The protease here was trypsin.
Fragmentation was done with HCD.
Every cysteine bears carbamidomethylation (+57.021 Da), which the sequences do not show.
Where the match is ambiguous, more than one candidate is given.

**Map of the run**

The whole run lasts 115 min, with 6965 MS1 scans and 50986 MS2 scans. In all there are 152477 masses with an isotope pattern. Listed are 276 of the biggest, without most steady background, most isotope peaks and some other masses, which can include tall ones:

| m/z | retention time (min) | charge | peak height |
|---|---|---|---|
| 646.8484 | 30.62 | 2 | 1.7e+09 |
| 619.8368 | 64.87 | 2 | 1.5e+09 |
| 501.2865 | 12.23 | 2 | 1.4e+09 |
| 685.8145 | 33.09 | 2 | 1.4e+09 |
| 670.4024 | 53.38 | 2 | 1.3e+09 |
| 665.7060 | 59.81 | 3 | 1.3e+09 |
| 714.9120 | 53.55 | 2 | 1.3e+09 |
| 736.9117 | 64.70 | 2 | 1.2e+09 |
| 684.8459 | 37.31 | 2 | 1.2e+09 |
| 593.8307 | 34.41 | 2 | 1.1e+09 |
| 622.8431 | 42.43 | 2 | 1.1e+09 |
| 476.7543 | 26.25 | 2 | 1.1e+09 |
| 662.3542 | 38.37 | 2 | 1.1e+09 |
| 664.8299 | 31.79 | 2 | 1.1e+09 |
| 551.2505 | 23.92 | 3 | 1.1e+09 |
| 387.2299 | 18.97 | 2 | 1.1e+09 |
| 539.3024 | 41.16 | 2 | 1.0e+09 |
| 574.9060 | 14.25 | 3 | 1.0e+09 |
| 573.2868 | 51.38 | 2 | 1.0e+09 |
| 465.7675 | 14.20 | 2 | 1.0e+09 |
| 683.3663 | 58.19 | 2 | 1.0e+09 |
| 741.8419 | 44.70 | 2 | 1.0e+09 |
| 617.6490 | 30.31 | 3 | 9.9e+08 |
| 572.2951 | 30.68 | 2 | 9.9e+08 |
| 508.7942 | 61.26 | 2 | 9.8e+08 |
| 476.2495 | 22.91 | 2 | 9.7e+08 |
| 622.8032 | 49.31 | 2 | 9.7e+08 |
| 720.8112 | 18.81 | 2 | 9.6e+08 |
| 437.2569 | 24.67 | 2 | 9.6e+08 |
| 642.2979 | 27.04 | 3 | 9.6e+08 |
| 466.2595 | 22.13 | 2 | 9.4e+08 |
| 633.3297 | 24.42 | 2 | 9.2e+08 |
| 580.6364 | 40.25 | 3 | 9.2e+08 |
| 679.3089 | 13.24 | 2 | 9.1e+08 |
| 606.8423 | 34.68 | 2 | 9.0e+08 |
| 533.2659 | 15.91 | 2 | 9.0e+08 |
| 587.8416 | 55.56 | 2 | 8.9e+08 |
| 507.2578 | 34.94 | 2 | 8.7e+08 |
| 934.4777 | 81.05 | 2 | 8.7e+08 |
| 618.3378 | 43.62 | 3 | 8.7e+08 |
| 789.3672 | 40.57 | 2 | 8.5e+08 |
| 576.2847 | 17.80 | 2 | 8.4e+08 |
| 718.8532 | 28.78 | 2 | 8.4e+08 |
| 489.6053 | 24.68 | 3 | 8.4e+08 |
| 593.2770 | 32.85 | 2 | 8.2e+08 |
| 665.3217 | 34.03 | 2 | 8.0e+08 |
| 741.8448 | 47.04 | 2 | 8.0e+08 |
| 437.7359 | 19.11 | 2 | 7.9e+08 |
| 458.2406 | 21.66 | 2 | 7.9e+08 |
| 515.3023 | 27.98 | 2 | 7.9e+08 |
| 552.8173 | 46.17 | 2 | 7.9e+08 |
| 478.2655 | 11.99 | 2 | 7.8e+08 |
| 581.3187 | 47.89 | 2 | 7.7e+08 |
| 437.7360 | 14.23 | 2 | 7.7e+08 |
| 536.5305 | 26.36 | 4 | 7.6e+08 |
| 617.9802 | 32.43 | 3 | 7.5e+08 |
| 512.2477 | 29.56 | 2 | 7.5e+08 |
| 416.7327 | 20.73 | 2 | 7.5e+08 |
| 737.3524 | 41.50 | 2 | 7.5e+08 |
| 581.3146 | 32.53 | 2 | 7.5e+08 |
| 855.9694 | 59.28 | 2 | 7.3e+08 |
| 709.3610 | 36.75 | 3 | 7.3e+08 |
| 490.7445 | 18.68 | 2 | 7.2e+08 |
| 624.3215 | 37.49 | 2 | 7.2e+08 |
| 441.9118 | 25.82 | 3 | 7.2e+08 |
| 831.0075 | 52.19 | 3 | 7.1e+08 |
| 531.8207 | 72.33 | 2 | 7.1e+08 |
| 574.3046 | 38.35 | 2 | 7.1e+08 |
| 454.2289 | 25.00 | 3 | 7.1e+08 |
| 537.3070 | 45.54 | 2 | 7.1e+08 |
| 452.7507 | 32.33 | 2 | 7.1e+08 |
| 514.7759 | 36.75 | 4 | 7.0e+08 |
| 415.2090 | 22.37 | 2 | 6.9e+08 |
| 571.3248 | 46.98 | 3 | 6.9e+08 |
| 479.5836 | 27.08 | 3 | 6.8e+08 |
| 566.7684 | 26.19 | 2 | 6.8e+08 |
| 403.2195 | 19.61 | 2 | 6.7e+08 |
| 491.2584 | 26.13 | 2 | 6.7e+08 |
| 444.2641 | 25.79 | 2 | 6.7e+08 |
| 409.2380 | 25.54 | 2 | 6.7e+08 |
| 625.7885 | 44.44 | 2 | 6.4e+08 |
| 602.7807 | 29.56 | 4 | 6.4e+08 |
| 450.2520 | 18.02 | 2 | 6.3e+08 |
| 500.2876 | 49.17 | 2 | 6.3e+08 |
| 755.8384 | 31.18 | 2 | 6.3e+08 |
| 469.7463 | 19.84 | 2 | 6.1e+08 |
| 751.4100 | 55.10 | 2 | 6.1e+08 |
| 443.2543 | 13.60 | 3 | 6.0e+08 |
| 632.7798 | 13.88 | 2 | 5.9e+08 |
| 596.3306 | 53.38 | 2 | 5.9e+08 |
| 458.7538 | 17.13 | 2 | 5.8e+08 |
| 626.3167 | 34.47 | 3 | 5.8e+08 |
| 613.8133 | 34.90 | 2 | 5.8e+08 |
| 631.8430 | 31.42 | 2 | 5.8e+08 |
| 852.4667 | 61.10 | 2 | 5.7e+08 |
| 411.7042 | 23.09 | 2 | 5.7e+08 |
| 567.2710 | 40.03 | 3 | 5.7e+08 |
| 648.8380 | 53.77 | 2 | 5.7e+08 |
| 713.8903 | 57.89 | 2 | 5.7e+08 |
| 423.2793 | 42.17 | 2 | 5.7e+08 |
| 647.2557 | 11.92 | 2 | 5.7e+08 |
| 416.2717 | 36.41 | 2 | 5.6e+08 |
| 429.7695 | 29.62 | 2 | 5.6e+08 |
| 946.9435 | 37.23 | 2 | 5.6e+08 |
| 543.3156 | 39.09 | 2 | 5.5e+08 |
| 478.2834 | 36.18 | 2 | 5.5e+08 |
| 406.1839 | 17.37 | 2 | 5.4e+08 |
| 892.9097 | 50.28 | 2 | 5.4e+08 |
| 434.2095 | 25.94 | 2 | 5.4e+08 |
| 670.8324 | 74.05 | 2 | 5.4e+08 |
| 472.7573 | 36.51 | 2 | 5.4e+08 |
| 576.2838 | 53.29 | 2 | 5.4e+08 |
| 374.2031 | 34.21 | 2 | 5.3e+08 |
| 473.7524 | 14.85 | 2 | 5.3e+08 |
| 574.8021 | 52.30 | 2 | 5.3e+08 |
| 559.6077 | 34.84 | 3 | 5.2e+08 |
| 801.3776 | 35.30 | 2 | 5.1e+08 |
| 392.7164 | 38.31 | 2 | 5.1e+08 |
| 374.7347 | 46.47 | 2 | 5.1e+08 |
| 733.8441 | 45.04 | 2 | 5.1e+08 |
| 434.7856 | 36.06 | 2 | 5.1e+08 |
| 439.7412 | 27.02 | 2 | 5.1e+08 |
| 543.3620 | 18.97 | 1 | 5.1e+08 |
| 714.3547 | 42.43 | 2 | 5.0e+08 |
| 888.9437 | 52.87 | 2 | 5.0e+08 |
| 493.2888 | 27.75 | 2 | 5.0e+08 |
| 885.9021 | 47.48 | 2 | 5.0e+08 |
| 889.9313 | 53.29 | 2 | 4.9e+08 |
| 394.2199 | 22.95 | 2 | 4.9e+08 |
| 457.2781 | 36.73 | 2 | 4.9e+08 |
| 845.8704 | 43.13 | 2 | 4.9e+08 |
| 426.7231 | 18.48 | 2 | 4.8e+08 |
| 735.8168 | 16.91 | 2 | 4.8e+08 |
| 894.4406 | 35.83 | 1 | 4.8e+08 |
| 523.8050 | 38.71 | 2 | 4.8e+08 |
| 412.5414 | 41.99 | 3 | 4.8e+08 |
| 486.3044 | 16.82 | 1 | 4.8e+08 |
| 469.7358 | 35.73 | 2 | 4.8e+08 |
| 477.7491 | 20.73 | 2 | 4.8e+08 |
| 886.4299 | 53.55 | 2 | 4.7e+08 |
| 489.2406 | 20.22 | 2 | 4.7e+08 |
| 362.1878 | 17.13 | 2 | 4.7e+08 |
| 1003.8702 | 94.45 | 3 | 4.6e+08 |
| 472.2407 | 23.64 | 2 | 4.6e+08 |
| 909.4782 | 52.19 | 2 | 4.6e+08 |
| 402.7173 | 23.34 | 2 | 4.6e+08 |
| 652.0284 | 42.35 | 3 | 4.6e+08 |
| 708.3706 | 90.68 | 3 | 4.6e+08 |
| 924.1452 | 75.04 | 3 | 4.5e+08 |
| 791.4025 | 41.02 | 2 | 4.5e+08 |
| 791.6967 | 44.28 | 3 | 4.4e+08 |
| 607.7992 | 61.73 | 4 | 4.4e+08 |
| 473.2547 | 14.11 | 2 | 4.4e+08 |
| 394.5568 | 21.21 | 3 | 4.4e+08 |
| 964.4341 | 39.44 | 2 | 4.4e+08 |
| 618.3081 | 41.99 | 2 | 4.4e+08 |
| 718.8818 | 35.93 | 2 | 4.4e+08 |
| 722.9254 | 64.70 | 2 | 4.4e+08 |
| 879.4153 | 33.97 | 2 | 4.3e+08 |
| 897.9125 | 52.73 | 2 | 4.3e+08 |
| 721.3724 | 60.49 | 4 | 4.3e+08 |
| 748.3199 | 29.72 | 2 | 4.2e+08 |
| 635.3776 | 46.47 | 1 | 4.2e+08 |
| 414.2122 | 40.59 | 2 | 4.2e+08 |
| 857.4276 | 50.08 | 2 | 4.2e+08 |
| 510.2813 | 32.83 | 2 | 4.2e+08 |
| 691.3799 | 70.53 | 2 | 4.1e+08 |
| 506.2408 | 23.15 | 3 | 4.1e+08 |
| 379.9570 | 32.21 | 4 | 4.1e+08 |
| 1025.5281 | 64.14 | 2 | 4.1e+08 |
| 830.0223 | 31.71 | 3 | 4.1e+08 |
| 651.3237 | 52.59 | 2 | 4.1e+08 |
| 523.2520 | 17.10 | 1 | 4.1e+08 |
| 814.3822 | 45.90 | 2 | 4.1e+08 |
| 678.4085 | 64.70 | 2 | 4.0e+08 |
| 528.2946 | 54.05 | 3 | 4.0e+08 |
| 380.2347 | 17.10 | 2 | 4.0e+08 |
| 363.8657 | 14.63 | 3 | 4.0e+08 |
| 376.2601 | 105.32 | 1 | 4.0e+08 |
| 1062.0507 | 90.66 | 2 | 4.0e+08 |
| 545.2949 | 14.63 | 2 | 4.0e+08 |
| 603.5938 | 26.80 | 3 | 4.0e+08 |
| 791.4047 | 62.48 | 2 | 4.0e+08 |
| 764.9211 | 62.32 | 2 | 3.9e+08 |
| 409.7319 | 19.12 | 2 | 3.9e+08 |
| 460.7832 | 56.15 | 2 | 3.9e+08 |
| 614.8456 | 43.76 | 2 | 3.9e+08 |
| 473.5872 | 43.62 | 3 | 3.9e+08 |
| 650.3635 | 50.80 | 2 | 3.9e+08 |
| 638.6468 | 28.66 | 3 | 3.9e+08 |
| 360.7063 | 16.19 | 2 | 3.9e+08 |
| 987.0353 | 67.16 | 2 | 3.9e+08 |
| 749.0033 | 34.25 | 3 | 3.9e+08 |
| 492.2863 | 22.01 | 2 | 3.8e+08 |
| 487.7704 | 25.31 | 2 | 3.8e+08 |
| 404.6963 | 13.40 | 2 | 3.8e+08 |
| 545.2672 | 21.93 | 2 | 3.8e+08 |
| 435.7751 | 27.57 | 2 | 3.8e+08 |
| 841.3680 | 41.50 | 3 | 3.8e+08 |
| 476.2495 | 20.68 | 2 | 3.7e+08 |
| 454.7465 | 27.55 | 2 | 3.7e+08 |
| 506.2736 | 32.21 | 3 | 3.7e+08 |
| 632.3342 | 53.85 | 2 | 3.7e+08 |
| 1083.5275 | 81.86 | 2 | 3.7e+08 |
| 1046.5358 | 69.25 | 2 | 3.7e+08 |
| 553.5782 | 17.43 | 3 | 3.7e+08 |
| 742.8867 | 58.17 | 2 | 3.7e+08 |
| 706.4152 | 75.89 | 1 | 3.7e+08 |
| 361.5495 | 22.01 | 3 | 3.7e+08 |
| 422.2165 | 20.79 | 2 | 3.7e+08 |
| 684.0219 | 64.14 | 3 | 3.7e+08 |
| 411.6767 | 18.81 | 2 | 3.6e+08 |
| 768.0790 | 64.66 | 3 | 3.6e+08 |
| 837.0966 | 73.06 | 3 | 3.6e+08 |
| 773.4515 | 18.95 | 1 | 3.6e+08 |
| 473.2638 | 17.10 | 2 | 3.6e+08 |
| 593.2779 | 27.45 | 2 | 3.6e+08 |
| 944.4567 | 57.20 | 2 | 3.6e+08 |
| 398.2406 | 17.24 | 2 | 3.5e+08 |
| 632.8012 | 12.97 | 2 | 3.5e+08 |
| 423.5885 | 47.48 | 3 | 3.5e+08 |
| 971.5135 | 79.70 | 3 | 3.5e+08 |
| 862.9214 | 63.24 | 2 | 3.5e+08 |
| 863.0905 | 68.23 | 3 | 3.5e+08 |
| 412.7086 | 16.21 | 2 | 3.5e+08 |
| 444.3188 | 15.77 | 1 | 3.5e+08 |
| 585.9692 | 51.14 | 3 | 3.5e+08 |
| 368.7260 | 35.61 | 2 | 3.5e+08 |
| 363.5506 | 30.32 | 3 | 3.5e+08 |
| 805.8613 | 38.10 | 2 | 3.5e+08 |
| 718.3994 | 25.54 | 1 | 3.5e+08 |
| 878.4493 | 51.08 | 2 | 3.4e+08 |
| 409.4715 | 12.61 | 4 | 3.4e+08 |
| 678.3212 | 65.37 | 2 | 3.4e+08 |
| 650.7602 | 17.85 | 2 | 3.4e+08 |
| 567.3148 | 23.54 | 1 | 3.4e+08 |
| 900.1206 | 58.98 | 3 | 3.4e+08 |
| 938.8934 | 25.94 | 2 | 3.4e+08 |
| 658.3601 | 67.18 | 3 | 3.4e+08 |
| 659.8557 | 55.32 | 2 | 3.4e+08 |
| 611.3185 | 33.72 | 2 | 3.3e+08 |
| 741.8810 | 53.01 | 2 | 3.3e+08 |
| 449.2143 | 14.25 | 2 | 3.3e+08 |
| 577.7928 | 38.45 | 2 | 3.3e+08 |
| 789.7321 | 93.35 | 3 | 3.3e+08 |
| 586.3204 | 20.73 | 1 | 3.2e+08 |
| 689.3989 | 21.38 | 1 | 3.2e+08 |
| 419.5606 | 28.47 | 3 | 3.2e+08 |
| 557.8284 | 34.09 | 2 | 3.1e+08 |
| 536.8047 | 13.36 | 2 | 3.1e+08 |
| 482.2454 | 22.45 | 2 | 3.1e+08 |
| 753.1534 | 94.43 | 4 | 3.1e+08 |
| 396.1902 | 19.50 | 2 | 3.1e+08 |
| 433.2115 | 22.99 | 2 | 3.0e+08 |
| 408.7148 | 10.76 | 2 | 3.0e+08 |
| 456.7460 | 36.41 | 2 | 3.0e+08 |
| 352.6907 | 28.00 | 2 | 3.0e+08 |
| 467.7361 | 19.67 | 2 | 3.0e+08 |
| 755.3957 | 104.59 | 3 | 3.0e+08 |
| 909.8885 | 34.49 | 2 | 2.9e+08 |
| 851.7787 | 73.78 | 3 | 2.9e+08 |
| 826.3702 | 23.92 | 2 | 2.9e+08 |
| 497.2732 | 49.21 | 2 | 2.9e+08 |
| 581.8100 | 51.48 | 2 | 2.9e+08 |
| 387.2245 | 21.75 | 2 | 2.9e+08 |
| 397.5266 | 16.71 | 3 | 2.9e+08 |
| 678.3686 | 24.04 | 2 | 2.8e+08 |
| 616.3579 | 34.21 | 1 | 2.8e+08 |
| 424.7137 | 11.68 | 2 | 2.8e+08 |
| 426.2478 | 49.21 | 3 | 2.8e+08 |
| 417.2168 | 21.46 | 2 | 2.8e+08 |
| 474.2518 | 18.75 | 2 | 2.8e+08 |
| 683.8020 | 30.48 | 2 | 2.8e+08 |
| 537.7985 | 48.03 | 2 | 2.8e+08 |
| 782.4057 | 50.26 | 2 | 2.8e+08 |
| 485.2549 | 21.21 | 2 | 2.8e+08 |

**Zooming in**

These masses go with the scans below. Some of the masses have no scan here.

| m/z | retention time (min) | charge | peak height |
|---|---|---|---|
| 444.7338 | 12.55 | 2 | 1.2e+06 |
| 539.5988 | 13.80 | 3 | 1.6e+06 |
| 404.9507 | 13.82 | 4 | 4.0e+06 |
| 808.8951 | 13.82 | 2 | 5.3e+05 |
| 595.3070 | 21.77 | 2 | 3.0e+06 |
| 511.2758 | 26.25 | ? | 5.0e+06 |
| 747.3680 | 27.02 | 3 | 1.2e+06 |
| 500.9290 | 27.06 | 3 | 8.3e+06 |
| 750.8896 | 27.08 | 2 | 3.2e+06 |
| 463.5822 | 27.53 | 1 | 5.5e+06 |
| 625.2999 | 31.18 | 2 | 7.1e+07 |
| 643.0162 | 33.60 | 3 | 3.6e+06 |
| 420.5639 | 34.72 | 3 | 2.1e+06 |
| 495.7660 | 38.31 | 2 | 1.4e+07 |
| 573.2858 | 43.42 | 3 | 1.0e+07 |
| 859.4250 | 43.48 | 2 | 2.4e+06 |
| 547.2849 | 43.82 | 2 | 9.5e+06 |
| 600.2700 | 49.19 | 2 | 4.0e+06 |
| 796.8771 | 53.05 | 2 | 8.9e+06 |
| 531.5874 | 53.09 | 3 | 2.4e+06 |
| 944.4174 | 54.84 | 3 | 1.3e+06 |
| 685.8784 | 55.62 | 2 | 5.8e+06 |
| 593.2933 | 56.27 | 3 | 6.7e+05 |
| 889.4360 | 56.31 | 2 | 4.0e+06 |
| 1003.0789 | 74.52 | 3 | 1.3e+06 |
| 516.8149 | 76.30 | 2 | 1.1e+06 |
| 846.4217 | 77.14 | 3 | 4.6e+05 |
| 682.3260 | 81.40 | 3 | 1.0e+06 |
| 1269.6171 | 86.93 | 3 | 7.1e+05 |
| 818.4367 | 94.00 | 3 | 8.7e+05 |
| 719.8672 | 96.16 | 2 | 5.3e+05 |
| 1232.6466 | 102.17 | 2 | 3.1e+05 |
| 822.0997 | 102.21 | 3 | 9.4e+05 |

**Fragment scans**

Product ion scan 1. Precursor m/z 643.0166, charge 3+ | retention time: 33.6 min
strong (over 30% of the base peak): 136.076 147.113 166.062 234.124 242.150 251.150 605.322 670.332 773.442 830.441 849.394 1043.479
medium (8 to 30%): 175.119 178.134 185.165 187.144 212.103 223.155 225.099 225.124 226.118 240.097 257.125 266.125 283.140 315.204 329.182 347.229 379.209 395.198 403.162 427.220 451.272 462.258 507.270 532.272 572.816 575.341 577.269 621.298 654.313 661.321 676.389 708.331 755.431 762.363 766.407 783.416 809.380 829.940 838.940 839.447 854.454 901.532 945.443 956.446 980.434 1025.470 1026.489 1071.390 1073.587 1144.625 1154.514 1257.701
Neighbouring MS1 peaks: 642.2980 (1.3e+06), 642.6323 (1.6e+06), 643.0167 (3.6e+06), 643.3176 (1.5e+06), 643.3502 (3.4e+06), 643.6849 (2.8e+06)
Possible identities:
#1 LHQQYLAGDKPTLDSLK, probability 0.99
Fragment matches:
147.11	y_1
347.23	y_3
462.26	y_4
575.34	y_5
676.39	y_6
773.44	y_7
901.53	y_8
451.27	y_8++
1073.59	y_10
1144.63	y_11
572.82	y_11++
1257.70	y_12
838.94	y_15++
605.32	y_16+++
251.15	b_2
379.21	b_3
507.27	b_4
670.33	b_5
783.42	b_6
854.45	b_7
755.43	y_7-H2O
766.41	y_14-NH3++
829.94	y_15-H2O++
830.44	y_15-NH3++
223.16	a_2
242.15	int LAG
257.13	int QQ
266.13	int HQ
427.22	int PTLD
136.08	Imm-Y
839.45	y_15++ isotope

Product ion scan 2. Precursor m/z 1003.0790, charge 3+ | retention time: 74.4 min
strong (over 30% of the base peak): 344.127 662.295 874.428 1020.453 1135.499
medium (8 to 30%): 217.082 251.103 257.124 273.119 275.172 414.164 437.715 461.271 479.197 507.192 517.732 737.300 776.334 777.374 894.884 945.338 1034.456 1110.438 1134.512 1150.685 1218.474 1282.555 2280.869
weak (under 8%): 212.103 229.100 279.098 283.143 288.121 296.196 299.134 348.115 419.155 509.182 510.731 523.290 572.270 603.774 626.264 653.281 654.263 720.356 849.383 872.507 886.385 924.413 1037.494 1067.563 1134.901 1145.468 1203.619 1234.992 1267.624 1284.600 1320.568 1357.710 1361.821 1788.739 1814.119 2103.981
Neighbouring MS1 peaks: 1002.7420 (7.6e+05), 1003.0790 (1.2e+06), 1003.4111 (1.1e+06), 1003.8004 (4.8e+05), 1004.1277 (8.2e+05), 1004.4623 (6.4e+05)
Possible identities:
#1 DYSACSNFCIPMDYFTCPGGSDSVAGK with an M+1 precursor, probability 0.90
Fragment matches:
275.17	y_3
461.27	y_5
720.36	y_8
777.37	y_9
874.43	y_10
437.72	y_10++
1034.46	y_11
517.73	y_11++
1135.50	y_12
1282.56	y_13
1788.74	y_17
894.88	y_17++
279.10	b_2
945.34	b_8
1218.47	b_10
348.12	b_3-H2O
419.16	b_4-H2O
251.10	a_2
212.10	int PGG
229.10	int PM
299.13	int PGGS
344.13	int PMD
414.16	int PGGSD
507.19	int PMDY
509.18	int CSNF
654.26	int PMDYF

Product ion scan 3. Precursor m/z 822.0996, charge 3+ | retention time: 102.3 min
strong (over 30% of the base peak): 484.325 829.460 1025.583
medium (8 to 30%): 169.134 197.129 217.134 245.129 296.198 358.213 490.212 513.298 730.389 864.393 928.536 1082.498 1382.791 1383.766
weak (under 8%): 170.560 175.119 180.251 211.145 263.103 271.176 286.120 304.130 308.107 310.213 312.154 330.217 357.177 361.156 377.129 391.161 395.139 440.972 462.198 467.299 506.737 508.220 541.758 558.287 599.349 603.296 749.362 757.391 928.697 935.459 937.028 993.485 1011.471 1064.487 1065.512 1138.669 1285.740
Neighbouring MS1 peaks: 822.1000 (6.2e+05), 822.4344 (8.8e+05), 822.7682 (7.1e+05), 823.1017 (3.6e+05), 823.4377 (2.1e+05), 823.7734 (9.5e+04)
Possible identities:
#1 FCSILGADFAPFLPVVMDPVLR, probability 0.99
Fragment matches:
175.12	y_1
484.33	y_4
599.35	y_5
730.39	y_6
829.46	y_7
928.54	y_8
1025.58	y_9
513.30	y_9++
1138.67	y_10
1285.74	y_11
1382.79	y_12
308.11	b_2
395.14	b_3
508.22	b_4
749.36	b_7
864.39	b_8
1011.47	b_9
1082.50	b_10
271.18	y_2-NH3
467.30	y_4-NH3
377.13	b_3-H2O
490.21	b_4-H2O
603.30	b_5-H2O
1064.49	b_10-H2O
169.13	int PV-CO
197.13	int PV
211.15	int LP
217.13	int PF-CO
245.13	int PF
263.10	int DF
296.20	int PVV
310.21	int LPV
312.15	int DPV
357.18	int LGAD
358.21	int PFL
361.16	int CSI
391.16	int GADF

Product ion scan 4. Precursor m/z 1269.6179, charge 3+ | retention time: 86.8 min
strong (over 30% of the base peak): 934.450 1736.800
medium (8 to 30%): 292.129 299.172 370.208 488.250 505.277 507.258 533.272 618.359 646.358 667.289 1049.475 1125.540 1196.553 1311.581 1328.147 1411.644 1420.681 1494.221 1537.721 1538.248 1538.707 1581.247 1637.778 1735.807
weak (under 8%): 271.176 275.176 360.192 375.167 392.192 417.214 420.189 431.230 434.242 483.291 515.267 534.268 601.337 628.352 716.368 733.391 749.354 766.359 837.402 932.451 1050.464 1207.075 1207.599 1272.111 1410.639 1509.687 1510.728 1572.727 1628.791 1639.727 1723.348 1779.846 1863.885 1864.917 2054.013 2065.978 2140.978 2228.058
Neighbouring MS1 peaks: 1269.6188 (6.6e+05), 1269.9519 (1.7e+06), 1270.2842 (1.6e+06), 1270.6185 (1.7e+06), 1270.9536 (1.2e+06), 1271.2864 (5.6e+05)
Possible identities:
#1 AYGAGLLSSFGELQYALSDKPEVVDFDPAVCCVTK, probability 0.99
Fragment matches:
507.26	y_4
667.29	y_5
766.36	y_6
837.40	y_7
934.45	y_8
1049.48	y_9
1196.55	y_10
1311.58	y_11
1410.64	y_12
1509.69	y_13
1735.81	y_15
1863.89	y_16
932.45	y_16++
2065.98	y_18
1125.54	y_20++
1207.08	y_21++
1420.68	y_25++
1494.22	y_26++
1537.72	y_27++
1581.25	y_28++
1637.78	y_29++
292.13	b_3
420.19	b_5
533.27	b_6
646.36	b_7
733.39	b_8
1628.79	b_16
375.17	y_6-NH3++
1572.73	y_28-NH3++
515.27	b_6-H2O
628.35	b_7-H2O
2054.01	b_20-H2O
392.19	a_5
505.28	a_6
618.36	a_7
299.17	int GAGL
1411.64	y_12 isotope
1736.80	y_15 isotope

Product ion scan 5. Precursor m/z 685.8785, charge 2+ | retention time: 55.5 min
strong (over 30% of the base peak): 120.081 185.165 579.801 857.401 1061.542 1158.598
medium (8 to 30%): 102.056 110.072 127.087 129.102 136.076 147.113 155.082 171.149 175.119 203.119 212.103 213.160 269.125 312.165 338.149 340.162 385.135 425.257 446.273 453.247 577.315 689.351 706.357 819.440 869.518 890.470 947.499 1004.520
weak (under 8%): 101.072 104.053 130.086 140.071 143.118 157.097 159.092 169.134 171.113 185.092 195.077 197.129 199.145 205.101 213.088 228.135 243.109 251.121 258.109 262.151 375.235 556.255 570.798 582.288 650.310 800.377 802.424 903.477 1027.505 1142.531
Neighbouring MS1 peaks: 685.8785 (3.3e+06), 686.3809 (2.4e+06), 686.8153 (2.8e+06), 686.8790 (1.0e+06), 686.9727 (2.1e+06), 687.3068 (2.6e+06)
Possible identities:
#1 LVPGGGALEMALSR, probability 0.99
Fragment matches:
175.12	y_1
262.15	y_2
375.24	y_3
446.27	y_4
577.32	y_5
706.36	y_6
819.44	y_7
890.47	y_8
947.50	y_9
1004.52	y_10
1061.54	y_11
1158.60	y_12
579.80	y_12++
213.16	b_2
570.80	y_12-H2O++
185.17	a_2
127.09	int PG-CO
155.08	int PG
169.13	int VP-CO
197.13	int VP
212.10	int PGG
243.11	int GGGA
269.13	int PGGG
340.16	int PGGGA
453.25	int PGGGAL
102.06	Imm-E
104.05	Imm-M
Looks chimeric with: ETDGLGLMMSYR (2+), giving y_4 556.26, y_6 800.38, y_7 857.40, y_9 1027.51, y_10 1142.53

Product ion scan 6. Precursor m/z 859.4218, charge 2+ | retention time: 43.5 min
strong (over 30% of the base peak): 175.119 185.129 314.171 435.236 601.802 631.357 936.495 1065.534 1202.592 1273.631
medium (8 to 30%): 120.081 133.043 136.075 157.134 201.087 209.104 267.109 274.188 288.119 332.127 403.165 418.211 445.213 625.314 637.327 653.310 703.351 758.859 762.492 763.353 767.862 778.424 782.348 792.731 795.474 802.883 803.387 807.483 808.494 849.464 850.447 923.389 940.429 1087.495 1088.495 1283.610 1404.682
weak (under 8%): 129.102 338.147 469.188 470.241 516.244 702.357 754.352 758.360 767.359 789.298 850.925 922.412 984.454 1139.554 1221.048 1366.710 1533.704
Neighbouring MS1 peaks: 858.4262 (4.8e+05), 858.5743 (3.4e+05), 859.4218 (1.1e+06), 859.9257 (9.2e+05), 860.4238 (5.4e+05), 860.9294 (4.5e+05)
Possible identities:
#1 LAEMAHESAFPVPYR, probability 0.99
Fragment matches:
175.12	y_1
435.24	y_3
631.36	y_5
778.42	y_6
849.46	y_7
936.50	y_8
1065.53	y_9
1202.59	y_10
601.80	y_10++
1273.63	y_11
637.33	y_11++
1404.68	y_12
1533.70	y_13
767.36	y_13++
802.88	y_14++
185.13	b_2
314.17	b_3
445.21	b_4
516.24	b_5
653.31	b_6
782.35	b_7
940.43	b_9
1087.50	b_10
1283.61	b_12
418.21	y_3-NH3
758.36	y_13-H2O++
758.86	y_13-NH3++
922.41	b_9-H2O
763.35	b_14-H2O++
157.13	a_2
625.31	a_6
754.35	a_7
201.09	int AE
209.10	int AH
267.11	int HE
288.12	int ESA
332.13	int AEM
338.15	int AHE
403.17	int AEMA
469.19	int EMAH
120.08	Imm-F
136.08	Imm-Y
767.86	y_13++ isotope
803.39	y_14++ isotope
1088.50	b_10 isotope

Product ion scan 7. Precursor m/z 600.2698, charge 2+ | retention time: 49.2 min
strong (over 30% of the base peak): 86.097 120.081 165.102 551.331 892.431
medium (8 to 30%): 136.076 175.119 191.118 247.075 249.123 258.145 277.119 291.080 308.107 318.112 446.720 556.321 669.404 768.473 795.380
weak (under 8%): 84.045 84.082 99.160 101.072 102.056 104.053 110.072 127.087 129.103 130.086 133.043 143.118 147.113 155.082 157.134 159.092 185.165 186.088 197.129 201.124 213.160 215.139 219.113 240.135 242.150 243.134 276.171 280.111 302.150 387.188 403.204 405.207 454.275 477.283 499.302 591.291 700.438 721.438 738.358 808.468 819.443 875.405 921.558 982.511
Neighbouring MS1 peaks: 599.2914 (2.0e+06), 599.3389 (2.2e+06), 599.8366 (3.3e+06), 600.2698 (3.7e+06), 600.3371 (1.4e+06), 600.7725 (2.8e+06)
Possible identities:
#1 FCPGFWTER, probability 0.99
Fragment matches:
175.12	y_1
405.21	y_3
591.29	y_4
738.36	y_5
795.38	y_6
892.43	y_7
446.72	y_7++
308.11	b_2
875.41	y_7-NH3
280.11	a_2
302.15	int PGF
84.05	Imm-E-H2O
102.06	Imm-E
120.08	Imm-F
133.04	Imm-C(cam)
159.09	Imm-W

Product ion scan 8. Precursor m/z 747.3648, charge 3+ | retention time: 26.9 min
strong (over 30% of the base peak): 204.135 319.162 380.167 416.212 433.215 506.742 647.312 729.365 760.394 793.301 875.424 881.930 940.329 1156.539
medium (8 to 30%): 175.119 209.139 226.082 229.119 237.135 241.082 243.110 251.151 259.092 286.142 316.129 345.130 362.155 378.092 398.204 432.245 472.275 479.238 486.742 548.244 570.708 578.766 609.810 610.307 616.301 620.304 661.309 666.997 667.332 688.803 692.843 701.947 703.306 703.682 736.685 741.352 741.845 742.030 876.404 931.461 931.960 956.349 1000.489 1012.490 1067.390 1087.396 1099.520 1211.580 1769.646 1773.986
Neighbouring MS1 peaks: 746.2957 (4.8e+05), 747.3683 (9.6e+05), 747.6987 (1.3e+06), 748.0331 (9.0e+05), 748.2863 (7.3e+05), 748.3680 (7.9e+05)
Possible identities: not identified

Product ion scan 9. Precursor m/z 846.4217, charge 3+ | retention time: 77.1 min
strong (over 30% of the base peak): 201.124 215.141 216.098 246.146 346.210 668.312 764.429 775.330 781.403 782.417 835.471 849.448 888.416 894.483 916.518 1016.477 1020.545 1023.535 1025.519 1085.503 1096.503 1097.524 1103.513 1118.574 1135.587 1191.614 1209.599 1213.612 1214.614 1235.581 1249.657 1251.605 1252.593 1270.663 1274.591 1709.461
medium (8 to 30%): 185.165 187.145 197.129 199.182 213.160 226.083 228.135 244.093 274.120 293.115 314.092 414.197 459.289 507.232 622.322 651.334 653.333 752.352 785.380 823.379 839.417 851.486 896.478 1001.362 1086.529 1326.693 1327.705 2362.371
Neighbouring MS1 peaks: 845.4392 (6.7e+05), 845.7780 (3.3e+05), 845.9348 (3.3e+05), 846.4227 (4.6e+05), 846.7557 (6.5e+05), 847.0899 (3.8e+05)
Possible identities:
#1 TTSHFSNIQSWLDGQASAFLAQK, probability 0.90
Fragment matches:
346.21	y_3
459.29	y_4
764.43	y_7
835.47	y_8
1020.55	y_10
1135.59	y_11
775.33	b_7
888.42	b_8
1016.48	b_9
1103.51	b_10
1096.50	b_20++
1209.60	y_22-H2O++
1085.50	b_10-H2O
414.20	int LDGQ

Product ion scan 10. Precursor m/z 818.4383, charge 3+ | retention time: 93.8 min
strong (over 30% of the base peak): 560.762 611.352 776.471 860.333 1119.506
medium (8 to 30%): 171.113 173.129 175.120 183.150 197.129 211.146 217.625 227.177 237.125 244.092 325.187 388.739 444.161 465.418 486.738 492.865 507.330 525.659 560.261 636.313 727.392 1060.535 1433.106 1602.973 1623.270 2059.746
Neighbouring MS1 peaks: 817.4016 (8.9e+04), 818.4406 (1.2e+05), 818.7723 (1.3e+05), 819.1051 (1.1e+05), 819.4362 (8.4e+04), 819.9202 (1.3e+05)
Possible identities: no confident match

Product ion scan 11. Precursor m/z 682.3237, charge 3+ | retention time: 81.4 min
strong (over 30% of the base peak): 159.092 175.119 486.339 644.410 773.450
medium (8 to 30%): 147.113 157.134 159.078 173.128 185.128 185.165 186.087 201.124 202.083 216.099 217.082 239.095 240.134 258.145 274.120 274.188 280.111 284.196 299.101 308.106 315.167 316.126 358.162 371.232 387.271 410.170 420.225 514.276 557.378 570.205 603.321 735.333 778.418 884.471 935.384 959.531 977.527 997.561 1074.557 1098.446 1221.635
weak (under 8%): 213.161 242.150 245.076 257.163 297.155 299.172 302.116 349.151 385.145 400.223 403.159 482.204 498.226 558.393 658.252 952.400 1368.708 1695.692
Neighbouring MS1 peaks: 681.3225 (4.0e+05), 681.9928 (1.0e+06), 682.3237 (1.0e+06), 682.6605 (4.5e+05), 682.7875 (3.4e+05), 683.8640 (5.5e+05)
Possible identities:
#1 SNNSLCFFDWESAVLVR with an M+1 precursor, probability 0.99
Fragment matches:
175.12	y_1
274.19	y_2
387.27	y_3
486.34	y_4
557.38	y_5
644.41	y_6
773.45	y_7
959.53	y_8
1074.56	y_9
1221.64	y_10
1368.71	y_11
202.08	b_2
316.13	b_3
403.16	b_4
257.16	y_2-NH3
299.10	b_3-NH3
385.15	b_4-H2O
498.23	b_5-H2O
952.40	b_8-H2O
159.08	int SA
173.13	int SL-CO
185.17	int VL-CO
201.12	int SL
213.16	int VL
217.08	int ES
240.13	int SAV-H2O
258.15	int SAV
274.12	int LC
280.11	int CF-CO
284.20	int AVL
297.16	int NSL-H2O
302.12	int DW
308.11	int CF
315.17	int NSL
371.23	int SAVL
410.17	int FFD
570.21	int CFFD
159.09	Imm-W

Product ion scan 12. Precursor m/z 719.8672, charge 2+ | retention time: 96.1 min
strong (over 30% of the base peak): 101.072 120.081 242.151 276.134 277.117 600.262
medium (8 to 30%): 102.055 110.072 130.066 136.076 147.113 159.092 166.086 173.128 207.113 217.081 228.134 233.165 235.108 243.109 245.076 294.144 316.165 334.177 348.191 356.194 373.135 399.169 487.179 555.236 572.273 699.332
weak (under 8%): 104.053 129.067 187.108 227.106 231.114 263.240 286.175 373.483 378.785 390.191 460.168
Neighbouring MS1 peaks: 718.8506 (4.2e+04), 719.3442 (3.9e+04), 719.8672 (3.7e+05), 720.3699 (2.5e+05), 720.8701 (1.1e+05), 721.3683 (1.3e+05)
Possible identities:
#1 DEQNLVVSFLQF, probability 0.99
Fragment matches:
166.09	y_1
294.14	y_2
245.08	b_2
373.14	b_3
487.18	b_4
600.26	b_5
699.33	b_6
276.13	y_2-H2O
277.12	y_2-NH3
217.08	a_2
187.11	int VS
207.11	int SF-CO
228.13	int NL
235.11	int SF
242.15	int LQ
243.11	int QN
286.18	int VVS
316.17	int VSF-H2O
334.18	int VSF
348.19	int SFL
356.19	int QNL
101.07	Imm-Q
102.06	Imm-E
120.08	Imm-F

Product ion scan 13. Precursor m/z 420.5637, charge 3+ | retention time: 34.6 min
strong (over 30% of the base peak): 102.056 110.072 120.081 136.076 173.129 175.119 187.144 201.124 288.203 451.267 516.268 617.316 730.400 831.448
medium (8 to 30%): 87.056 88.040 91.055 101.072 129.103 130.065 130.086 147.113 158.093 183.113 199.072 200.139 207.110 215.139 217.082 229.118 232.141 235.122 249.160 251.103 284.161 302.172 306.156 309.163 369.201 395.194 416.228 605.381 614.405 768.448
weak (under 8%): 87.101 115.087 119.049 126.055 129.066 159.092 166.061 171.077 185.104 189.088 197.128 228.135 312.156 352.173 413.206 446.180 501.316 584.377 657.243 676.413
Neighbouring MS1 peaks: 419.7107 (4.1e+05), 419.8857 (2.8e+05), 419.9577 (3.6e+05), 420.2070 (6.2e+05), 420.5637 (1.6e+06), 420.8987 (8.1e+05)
Possible identities:
#1 VESLTITFHGR, probability 0.99
Fragment matches:
175.12	y_1
232.14	y_2
369.20	y_3
185.10	y_3++
516.27	y_4
617.32	y_5
309.16	y_5++
730.40	y_6
831.45	y_7
416.23	y_7++
229.12	b_2
158.09	y_1-NH3
352.17	y_3-NH3
201.12	a_2
187.14	int LT-CO
189.09	int ES-CO
197.13	int LT-H2O
199.07	int ES-H2O
215.14	int LT
217.08	int ES
284.16	int SLT-H2O
302.17	int SLT
102.06	Imm-E
110.07	Imm-H
120.08	Imm-F

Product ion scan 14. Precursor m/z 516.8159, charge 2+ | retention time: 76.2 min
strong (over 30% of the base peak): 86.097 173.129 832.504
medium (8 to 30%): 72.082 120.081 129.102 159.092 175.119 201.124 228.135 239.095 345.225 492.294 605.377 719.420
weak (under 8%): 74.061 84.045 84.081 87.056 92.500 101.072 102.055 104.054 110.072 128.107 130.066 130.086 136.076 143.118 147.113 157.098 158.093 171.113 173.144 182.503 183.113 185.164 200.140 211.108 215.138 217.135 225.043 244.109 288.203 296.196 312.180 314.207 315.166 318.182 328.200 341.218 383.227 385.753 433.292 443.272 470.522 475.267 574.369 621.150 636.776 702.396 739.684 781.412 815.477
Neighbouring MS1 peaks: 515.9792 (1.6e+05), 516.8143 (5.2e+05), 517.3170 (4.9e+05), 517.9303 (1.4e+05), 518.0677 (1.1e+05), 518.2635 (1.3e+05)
Possible identities:
#1 ISLNGFIIR, probability 0.75
#2 anything else, probability 0.25
Fragment matches:
175.12	y_1
288.20	y_2
605.38	y_5
719.42	y_6
832.50	y_7
201.12	b_2
314.21	b_3
158.09	y_1-NH3
702.40	y_6-NH3
815.48	y_7-NH3
183.11	b_2-H2O
296.20	b_3-H2O
173.13	a_2
200.14	int LN-CO
228.14	int LN
315.17	int SLN
318.18	int GFI
86.10	Imm-L/I
87.06	Imm-N
120.08	Imm-F

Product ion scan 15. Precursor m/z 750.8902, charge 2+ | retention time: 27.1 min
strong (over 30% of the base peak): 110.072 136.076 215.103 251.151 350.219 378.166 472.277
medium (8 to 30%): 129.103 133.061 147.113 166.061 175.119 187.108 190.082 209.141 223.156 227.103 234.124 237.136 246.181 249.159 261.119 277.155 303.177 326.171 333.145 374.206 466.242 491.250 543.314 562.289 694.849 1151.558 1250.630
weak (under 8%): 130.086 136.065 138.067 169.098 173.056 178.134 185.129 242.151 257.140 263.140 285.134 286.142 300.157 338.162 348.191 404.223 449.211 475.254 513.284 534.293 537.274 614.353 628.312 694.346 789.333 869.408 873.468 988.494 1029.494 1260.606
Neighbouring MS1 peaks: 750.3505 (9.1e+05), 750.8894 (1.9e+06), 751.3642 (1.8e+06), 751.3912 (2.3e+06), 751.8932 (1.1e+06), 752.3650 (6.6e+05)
Possible identities:
#1 LHVYDSATAAPEVK, probability 0.99
Fragment matches:
147.11	y_1
246.18	y_2
472.28	y_4
543.31	y_5
614.35	y_6
873.47	y_9
988.49	y_10
1151.56	y_11
1250.63	y_12
694.35	y_13++
251.15	b_2
350.22	b_3
513.28	b_4
628.31	b_5
1029.49	b_10
129.10	y_1-H2O
130.09	y_1-NH3
869.41	b_8-H2O
223.16	a_2
169.10	int AP
209.14	int HV-CO
227.10	int PE
237.14	int HV
263.14	int VY
326.17	int PEV
378.17	int VYD
110.07	Imm-H
136.08	Imm-Y

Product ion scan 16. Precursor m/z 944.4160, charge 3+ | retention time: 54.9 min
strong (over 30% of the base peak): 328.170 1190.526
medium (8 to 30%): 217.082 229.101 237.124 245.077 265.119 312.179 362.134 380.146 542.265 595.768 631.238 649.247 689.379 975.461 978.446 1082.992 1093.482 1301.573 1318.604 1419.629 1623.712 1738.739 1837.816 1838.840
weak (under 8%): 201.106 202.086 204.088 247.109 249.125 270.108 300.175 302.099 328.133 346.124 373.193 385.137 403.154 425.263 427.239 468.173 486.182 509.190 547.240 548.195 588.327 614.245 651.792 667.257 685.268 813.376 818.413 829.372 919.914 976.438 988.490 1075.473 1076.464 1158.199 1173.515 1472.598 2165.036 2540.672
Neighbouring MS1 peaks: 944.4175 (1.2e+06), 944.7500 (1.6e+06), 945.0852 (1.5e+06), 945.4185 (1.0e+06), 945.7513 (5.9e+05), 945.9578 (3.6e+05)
Possible identities:
#1 YTDEGTPMVVDGFTQPDCETYLHR, probability 0.99
Fragment matches:
312.18	y_2
425.26	y_3
588.33	y_4
689.38	y_5
818.41	y_6
978.45	y_7
547.24	y_8++
1190.53	y_9
595.77	y_9++
1318.60	y_10
1419.63	y_11
1623.71	y_13
1837.82	y_15
1082.99	y_18++
265.12	b_2
380.15	b_3
509.19	b_4
667.26	b_6
1093.48	b_10
1738.74	b_16
1076.46	y_8-NH3
1173.52	y_9-NH3
1301.57	y_10-NH3
247.11	b_2-H2O
362.13	b_3-H2O
548.20	b_5-H2O
649.25	b_6-H2O
1075.47	b_10-H2O
237.12	a_2
201.11	int PM-CO
217.08	int TD
229.10	int PM
245.08	int DE
249.13	int FT
302.10	int DEG
328.17	int PMV
346.12	int TDE
427.24	int PMVV
542.27	int PMVVD

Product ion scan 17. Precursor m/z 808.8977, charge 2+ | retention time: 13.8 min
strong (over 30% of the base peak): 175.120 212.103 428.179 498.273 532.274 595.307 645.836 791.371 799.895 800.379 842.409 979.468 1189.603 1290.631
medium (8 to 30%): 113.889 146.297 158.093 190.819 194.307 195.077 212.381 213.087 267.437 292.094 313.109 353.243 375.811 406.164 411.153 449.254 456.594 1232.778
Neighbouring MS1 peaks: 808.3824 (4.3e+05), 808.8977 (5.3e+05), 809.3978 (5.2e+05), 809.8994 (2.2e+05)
Possible identities:
#1 NPDTPIHTNESVHR, probability 0.99
Fragment matches:
175.12	y_1
498.27	y_4
842.41	y_7
979.47	y_8
1189.60	y_10
595.31	y_10++
1290.63	y_11
645.84	y_11++
212.10	b_2
428.18	b_4
158.09	y_1-NH3
195.08	b_2-NH3
411.15	b_4-NH3
799.90	precursor-H2O++
800.38	precursor-NH3++
213.09	int PD

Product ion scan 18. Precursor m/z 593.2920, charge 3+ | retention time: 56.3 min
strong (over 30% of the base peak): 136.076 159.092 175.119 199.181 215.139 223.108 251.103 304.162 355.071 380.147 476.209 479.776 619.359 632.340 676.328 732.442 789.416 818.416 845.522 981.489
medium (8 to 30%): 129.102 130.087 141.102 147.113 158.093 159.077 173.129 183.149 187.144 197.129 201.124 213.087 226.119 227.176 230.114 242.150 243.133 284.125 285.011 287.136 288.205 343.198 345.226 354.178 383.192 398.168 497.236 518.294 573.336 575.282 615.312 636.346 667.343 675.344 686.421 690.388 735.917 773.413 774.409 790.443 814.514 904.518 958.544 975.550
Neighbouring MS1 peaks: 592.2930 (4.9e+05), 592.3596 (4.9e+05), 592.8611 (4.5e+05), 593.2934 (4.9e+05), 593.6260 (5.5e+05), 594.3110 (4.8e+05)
Possible identities:
#1 SYELPDGQVITVGN[Deamidated]ER, probability 0.99
Fragment matches:
175.12	y_1
304.16	y_2
476.21	y_4
575.28	y_5
676.33	y_6
789.42	y_7
251.10	b_2
380.15	b_3
158.09	y_1-NH3
287.14	y_2-NH3
223.11	a_2
383.19	int LPDG
398.17	int PDGQ
497.24	int PDGQV
136.08	Imm-Y

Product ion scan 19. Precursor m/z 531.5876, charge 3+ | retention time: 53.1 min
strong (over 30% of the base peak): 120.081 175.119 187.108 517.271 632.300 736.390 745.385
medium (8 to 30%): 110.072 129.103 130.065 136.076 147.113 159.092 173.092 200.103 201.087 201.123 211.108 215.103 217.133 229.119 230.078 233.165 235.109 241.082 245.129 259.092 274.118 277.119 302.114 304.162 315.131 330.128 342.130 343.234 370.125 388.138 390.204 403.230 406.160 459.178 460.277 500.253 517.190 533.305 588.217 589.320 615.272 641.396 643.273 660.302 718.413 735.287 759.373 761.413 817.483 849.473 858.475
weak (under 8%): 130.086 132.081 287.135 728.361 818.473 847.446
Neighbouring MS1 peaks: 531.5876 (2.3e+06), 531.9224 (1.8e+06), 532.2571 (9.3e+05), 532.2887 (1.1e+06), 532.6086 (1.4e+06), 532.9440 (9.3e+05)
Possible identities:
#1 AEEEEFLLDNVER, probability 0.99
Fragment matches:
175.12	y_1
304.16	y_2
403.23	y_3
517.27	y_4
632.30	y_5
745.39	y_6
858.48	y_7
201.09	b_2
330.13	b_3
459.18	b_4
588.22	b_5
735.29	b_6
287.14	y_2-NH3
500.25	y_4-NH3
615.27	y_5-NH3
728.36	y_6-NH3
173.09	a_2
201.12	int LD-CO
229.12	int LD
230.08	int DN
241.08	int EE-H2O
259.09	int EE
277.12	int EF
370.13	int EEE-H2O
388.14	int EEE
390.20	int EFL
406.16	int EEF
120.08	Imm-F

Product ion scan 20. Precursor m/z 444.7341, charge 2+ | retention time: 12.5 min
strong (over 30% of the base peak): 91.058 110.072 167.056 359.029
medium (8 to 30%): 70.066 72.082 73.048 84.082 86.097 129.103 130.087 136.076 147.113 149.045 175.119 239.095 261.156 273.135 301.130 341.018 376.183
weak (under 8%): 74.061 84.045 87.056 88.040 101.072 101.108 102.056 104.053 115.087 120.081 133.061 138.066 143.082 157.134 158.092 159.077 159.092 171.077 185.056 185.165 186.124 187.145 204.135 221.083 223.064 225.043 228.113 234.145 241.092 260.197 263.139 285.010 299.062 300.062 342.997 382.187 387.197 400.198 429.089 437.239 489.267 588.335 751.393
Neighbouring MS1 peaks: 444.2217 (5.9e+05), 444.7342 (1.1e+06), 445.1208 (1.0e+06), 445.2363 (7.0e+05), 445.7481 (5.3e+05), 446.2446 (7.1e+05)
Possible identities:
#1 HYPKESK, probability 0.50
#2 anything else, probability 0.50
Fragment matches:
147.11	y_1
234.15	y_2
588.34	y_5
751.39	y_6
301.13	b_2
129.10	y_1-H2O
130.09	y_1-NH3
273.14	a_2
70.07	Imm-P
84.05	Imm-E-H2O
84.08	Imm-K-NH3
101.11	Imm-K
102.06	Imm-E
110.07	Imm-H
136.08	Imm-Y

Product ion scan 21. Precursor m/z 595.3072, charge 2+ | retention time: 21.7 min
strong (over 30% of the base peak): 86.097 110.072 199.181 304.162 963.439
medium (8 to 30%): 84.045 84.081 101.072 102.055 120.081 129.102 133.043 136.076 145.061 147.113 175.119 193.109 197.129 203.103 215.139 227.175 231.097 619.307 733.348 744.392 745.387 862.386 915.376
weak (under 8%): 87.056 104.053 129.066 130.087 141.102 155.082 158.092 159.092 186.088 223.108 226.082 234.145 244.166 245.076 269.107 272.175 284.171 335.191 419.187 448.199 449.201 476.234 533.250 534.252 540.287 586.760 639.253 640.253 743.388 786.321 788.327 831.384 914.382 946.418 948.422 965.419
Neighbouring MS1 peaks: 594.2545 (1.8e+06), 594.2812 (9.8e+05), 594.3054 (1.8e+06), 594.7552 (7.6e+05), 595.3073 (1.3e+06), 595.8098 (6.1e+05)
Possible identities:
#1 LITENTVDER, probability 0.99
Fragment matches:
175.12	y_1
304.16	y_2
419.19	y_3
619.31	y_5
733.35	y_6
862.39	y_7
963.44	y_8
227.18	b_2
158.09	y_1-NH3
946.42	y_8-NH3
199.18	a_2
197.13	int IT-H2O
203.10	int TE-CO
215.14	int IT
231.10	int TE
245.08	int DE
84.05	Imm-E-H2O
86.10	Imm-L/I
87.06	Imm-N
102.06	Imm-E

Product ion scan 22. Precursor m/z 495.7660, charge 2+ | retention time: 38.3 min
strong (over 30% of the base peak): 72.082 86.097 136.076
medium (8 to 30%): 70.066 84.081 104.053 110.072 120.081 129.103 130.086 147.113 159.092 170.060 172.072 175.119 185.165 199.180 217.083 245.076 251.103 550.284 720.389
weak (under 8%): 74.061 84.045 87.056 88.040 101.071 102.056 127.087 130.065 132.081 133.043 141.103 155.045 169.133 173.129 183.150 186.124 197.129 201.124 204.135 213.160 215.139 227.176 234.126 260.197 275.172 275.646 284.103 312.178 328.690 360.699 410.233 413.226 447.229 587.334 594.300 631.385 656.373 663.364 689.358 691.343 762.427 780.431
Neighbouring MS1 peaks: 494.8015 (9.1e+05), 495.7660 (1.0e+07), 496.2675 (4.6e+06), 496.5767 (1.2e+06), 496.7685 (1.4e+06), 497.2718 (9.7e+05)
Possible identities:
#1 GNVGLHTHR, probability 0.99
Fragment matches:
175.12	y_1
312.18	y_2
413.23	y_3
550.28	y_4
275.65	y_4++
663.36	y_5
720.39	y_6
360.70	y_6++
410.23	y_7++
172.07	b_2
155.05	b_2-NH3
72.08	Imm-V
74.06	Imm-T
86.10	Imm-L/I
87.06	Imm-N
110.07	Imm-H

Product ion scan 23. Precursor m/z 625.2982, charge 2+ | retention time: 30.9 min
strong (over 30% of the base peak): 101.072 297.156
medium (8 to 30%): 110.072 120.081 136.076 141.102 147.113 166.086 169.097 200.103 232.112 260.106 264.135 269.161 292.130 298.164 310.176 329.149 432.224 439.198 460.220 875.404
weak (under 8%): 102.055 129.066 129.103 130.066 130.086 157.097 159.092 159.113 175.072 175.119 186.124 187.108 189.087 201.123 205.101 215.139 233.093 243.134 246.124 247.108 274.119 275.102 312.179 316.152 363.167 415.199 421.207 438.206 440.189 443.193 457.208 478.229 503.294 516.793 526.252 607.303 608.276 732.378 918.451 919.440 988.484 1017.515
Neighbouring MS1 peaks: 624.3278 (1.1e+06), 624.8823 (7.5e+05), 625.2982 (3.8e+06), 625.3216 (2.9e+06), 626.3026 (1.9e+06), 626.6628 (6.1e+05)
Possible identities: none found

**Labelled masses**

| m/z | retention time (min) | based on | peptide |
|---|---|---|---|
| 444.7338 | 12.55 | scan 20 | HYPKESK (uncertain) |
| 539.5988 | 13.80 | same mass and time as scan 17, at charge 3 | NPDTPIHTNESVHR |
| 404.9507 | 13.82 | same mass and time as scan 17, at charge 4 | NPDTPIHTNESVHR |
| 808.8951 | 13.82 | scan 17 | NPDTPIHTNESVHR |
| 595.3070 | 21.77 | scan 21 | LITENTVDER |
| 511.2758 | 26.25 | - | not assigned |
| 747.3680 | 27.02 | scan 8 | not assigned |
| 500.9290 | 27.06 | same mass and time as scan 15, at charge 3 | LHVYDSATAAPEVK |
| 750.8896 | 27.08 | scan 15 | LHVYDSATAAPEVK |
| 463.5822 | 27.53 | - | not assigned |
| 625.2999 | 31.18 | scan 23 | not assigned |
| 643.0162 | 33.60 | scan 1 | LHQQYLAGDKPTLDSLK |
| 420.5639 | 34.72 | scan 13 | VESLTITFHGR |
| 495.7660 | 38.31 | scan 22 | GNVGLHTHR |
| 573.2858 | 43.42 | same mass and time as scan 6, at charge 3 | LAEMAHESAFPVPYR |
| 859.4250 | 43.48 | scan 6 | LAEMAHESAFPVPYR |
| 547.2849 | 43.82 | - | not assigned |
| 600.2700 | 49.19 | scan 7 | FCPGFWTER |
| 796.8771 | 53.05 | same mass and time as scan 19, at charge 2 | AEEEEFLLDNVER |
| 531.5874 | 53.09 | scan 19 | AEEEEFLLDNVER |
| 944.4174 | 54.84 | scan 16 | YTDEGTPMVVDGFTQPDCETYLHR |
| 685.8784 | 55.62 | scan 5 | LVPGGGALEMALSR |
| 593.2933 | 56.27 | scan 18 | SYELPDGQVITVGN[Deamidated]ER |
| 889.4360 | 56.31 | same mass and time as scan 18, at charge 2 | SYELPDGQVITVGN[Deamidated]ER |
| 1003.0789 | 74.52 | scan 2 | DYSACSNFCIPMDYFTCPGGSDSVAGK with an M+1 precursor |
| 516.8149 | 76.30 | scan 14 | ISLNGFIIR (uncertain) |
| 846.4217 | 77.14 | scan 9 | TTSHFSNIQSWLDGQASAFLAQK |
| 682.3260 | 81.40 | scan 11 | SNNSLCFFDWESAVLVR with an M+1 precursor |
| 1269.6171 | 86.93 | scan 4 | AYGAGLLSSFGELQYALSDKPEVVDFDPAVCCVTK |
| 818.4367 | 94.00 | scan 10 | not assigned |
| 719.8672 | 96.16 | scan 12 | DEQNLVVSFLQF |
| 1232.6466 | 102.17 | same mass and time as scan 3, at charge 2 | FCSILGADFAPFLPVVMDPVLR |
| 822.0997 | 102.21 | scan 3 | FCSILGADFAPFLPVVMDPVLR |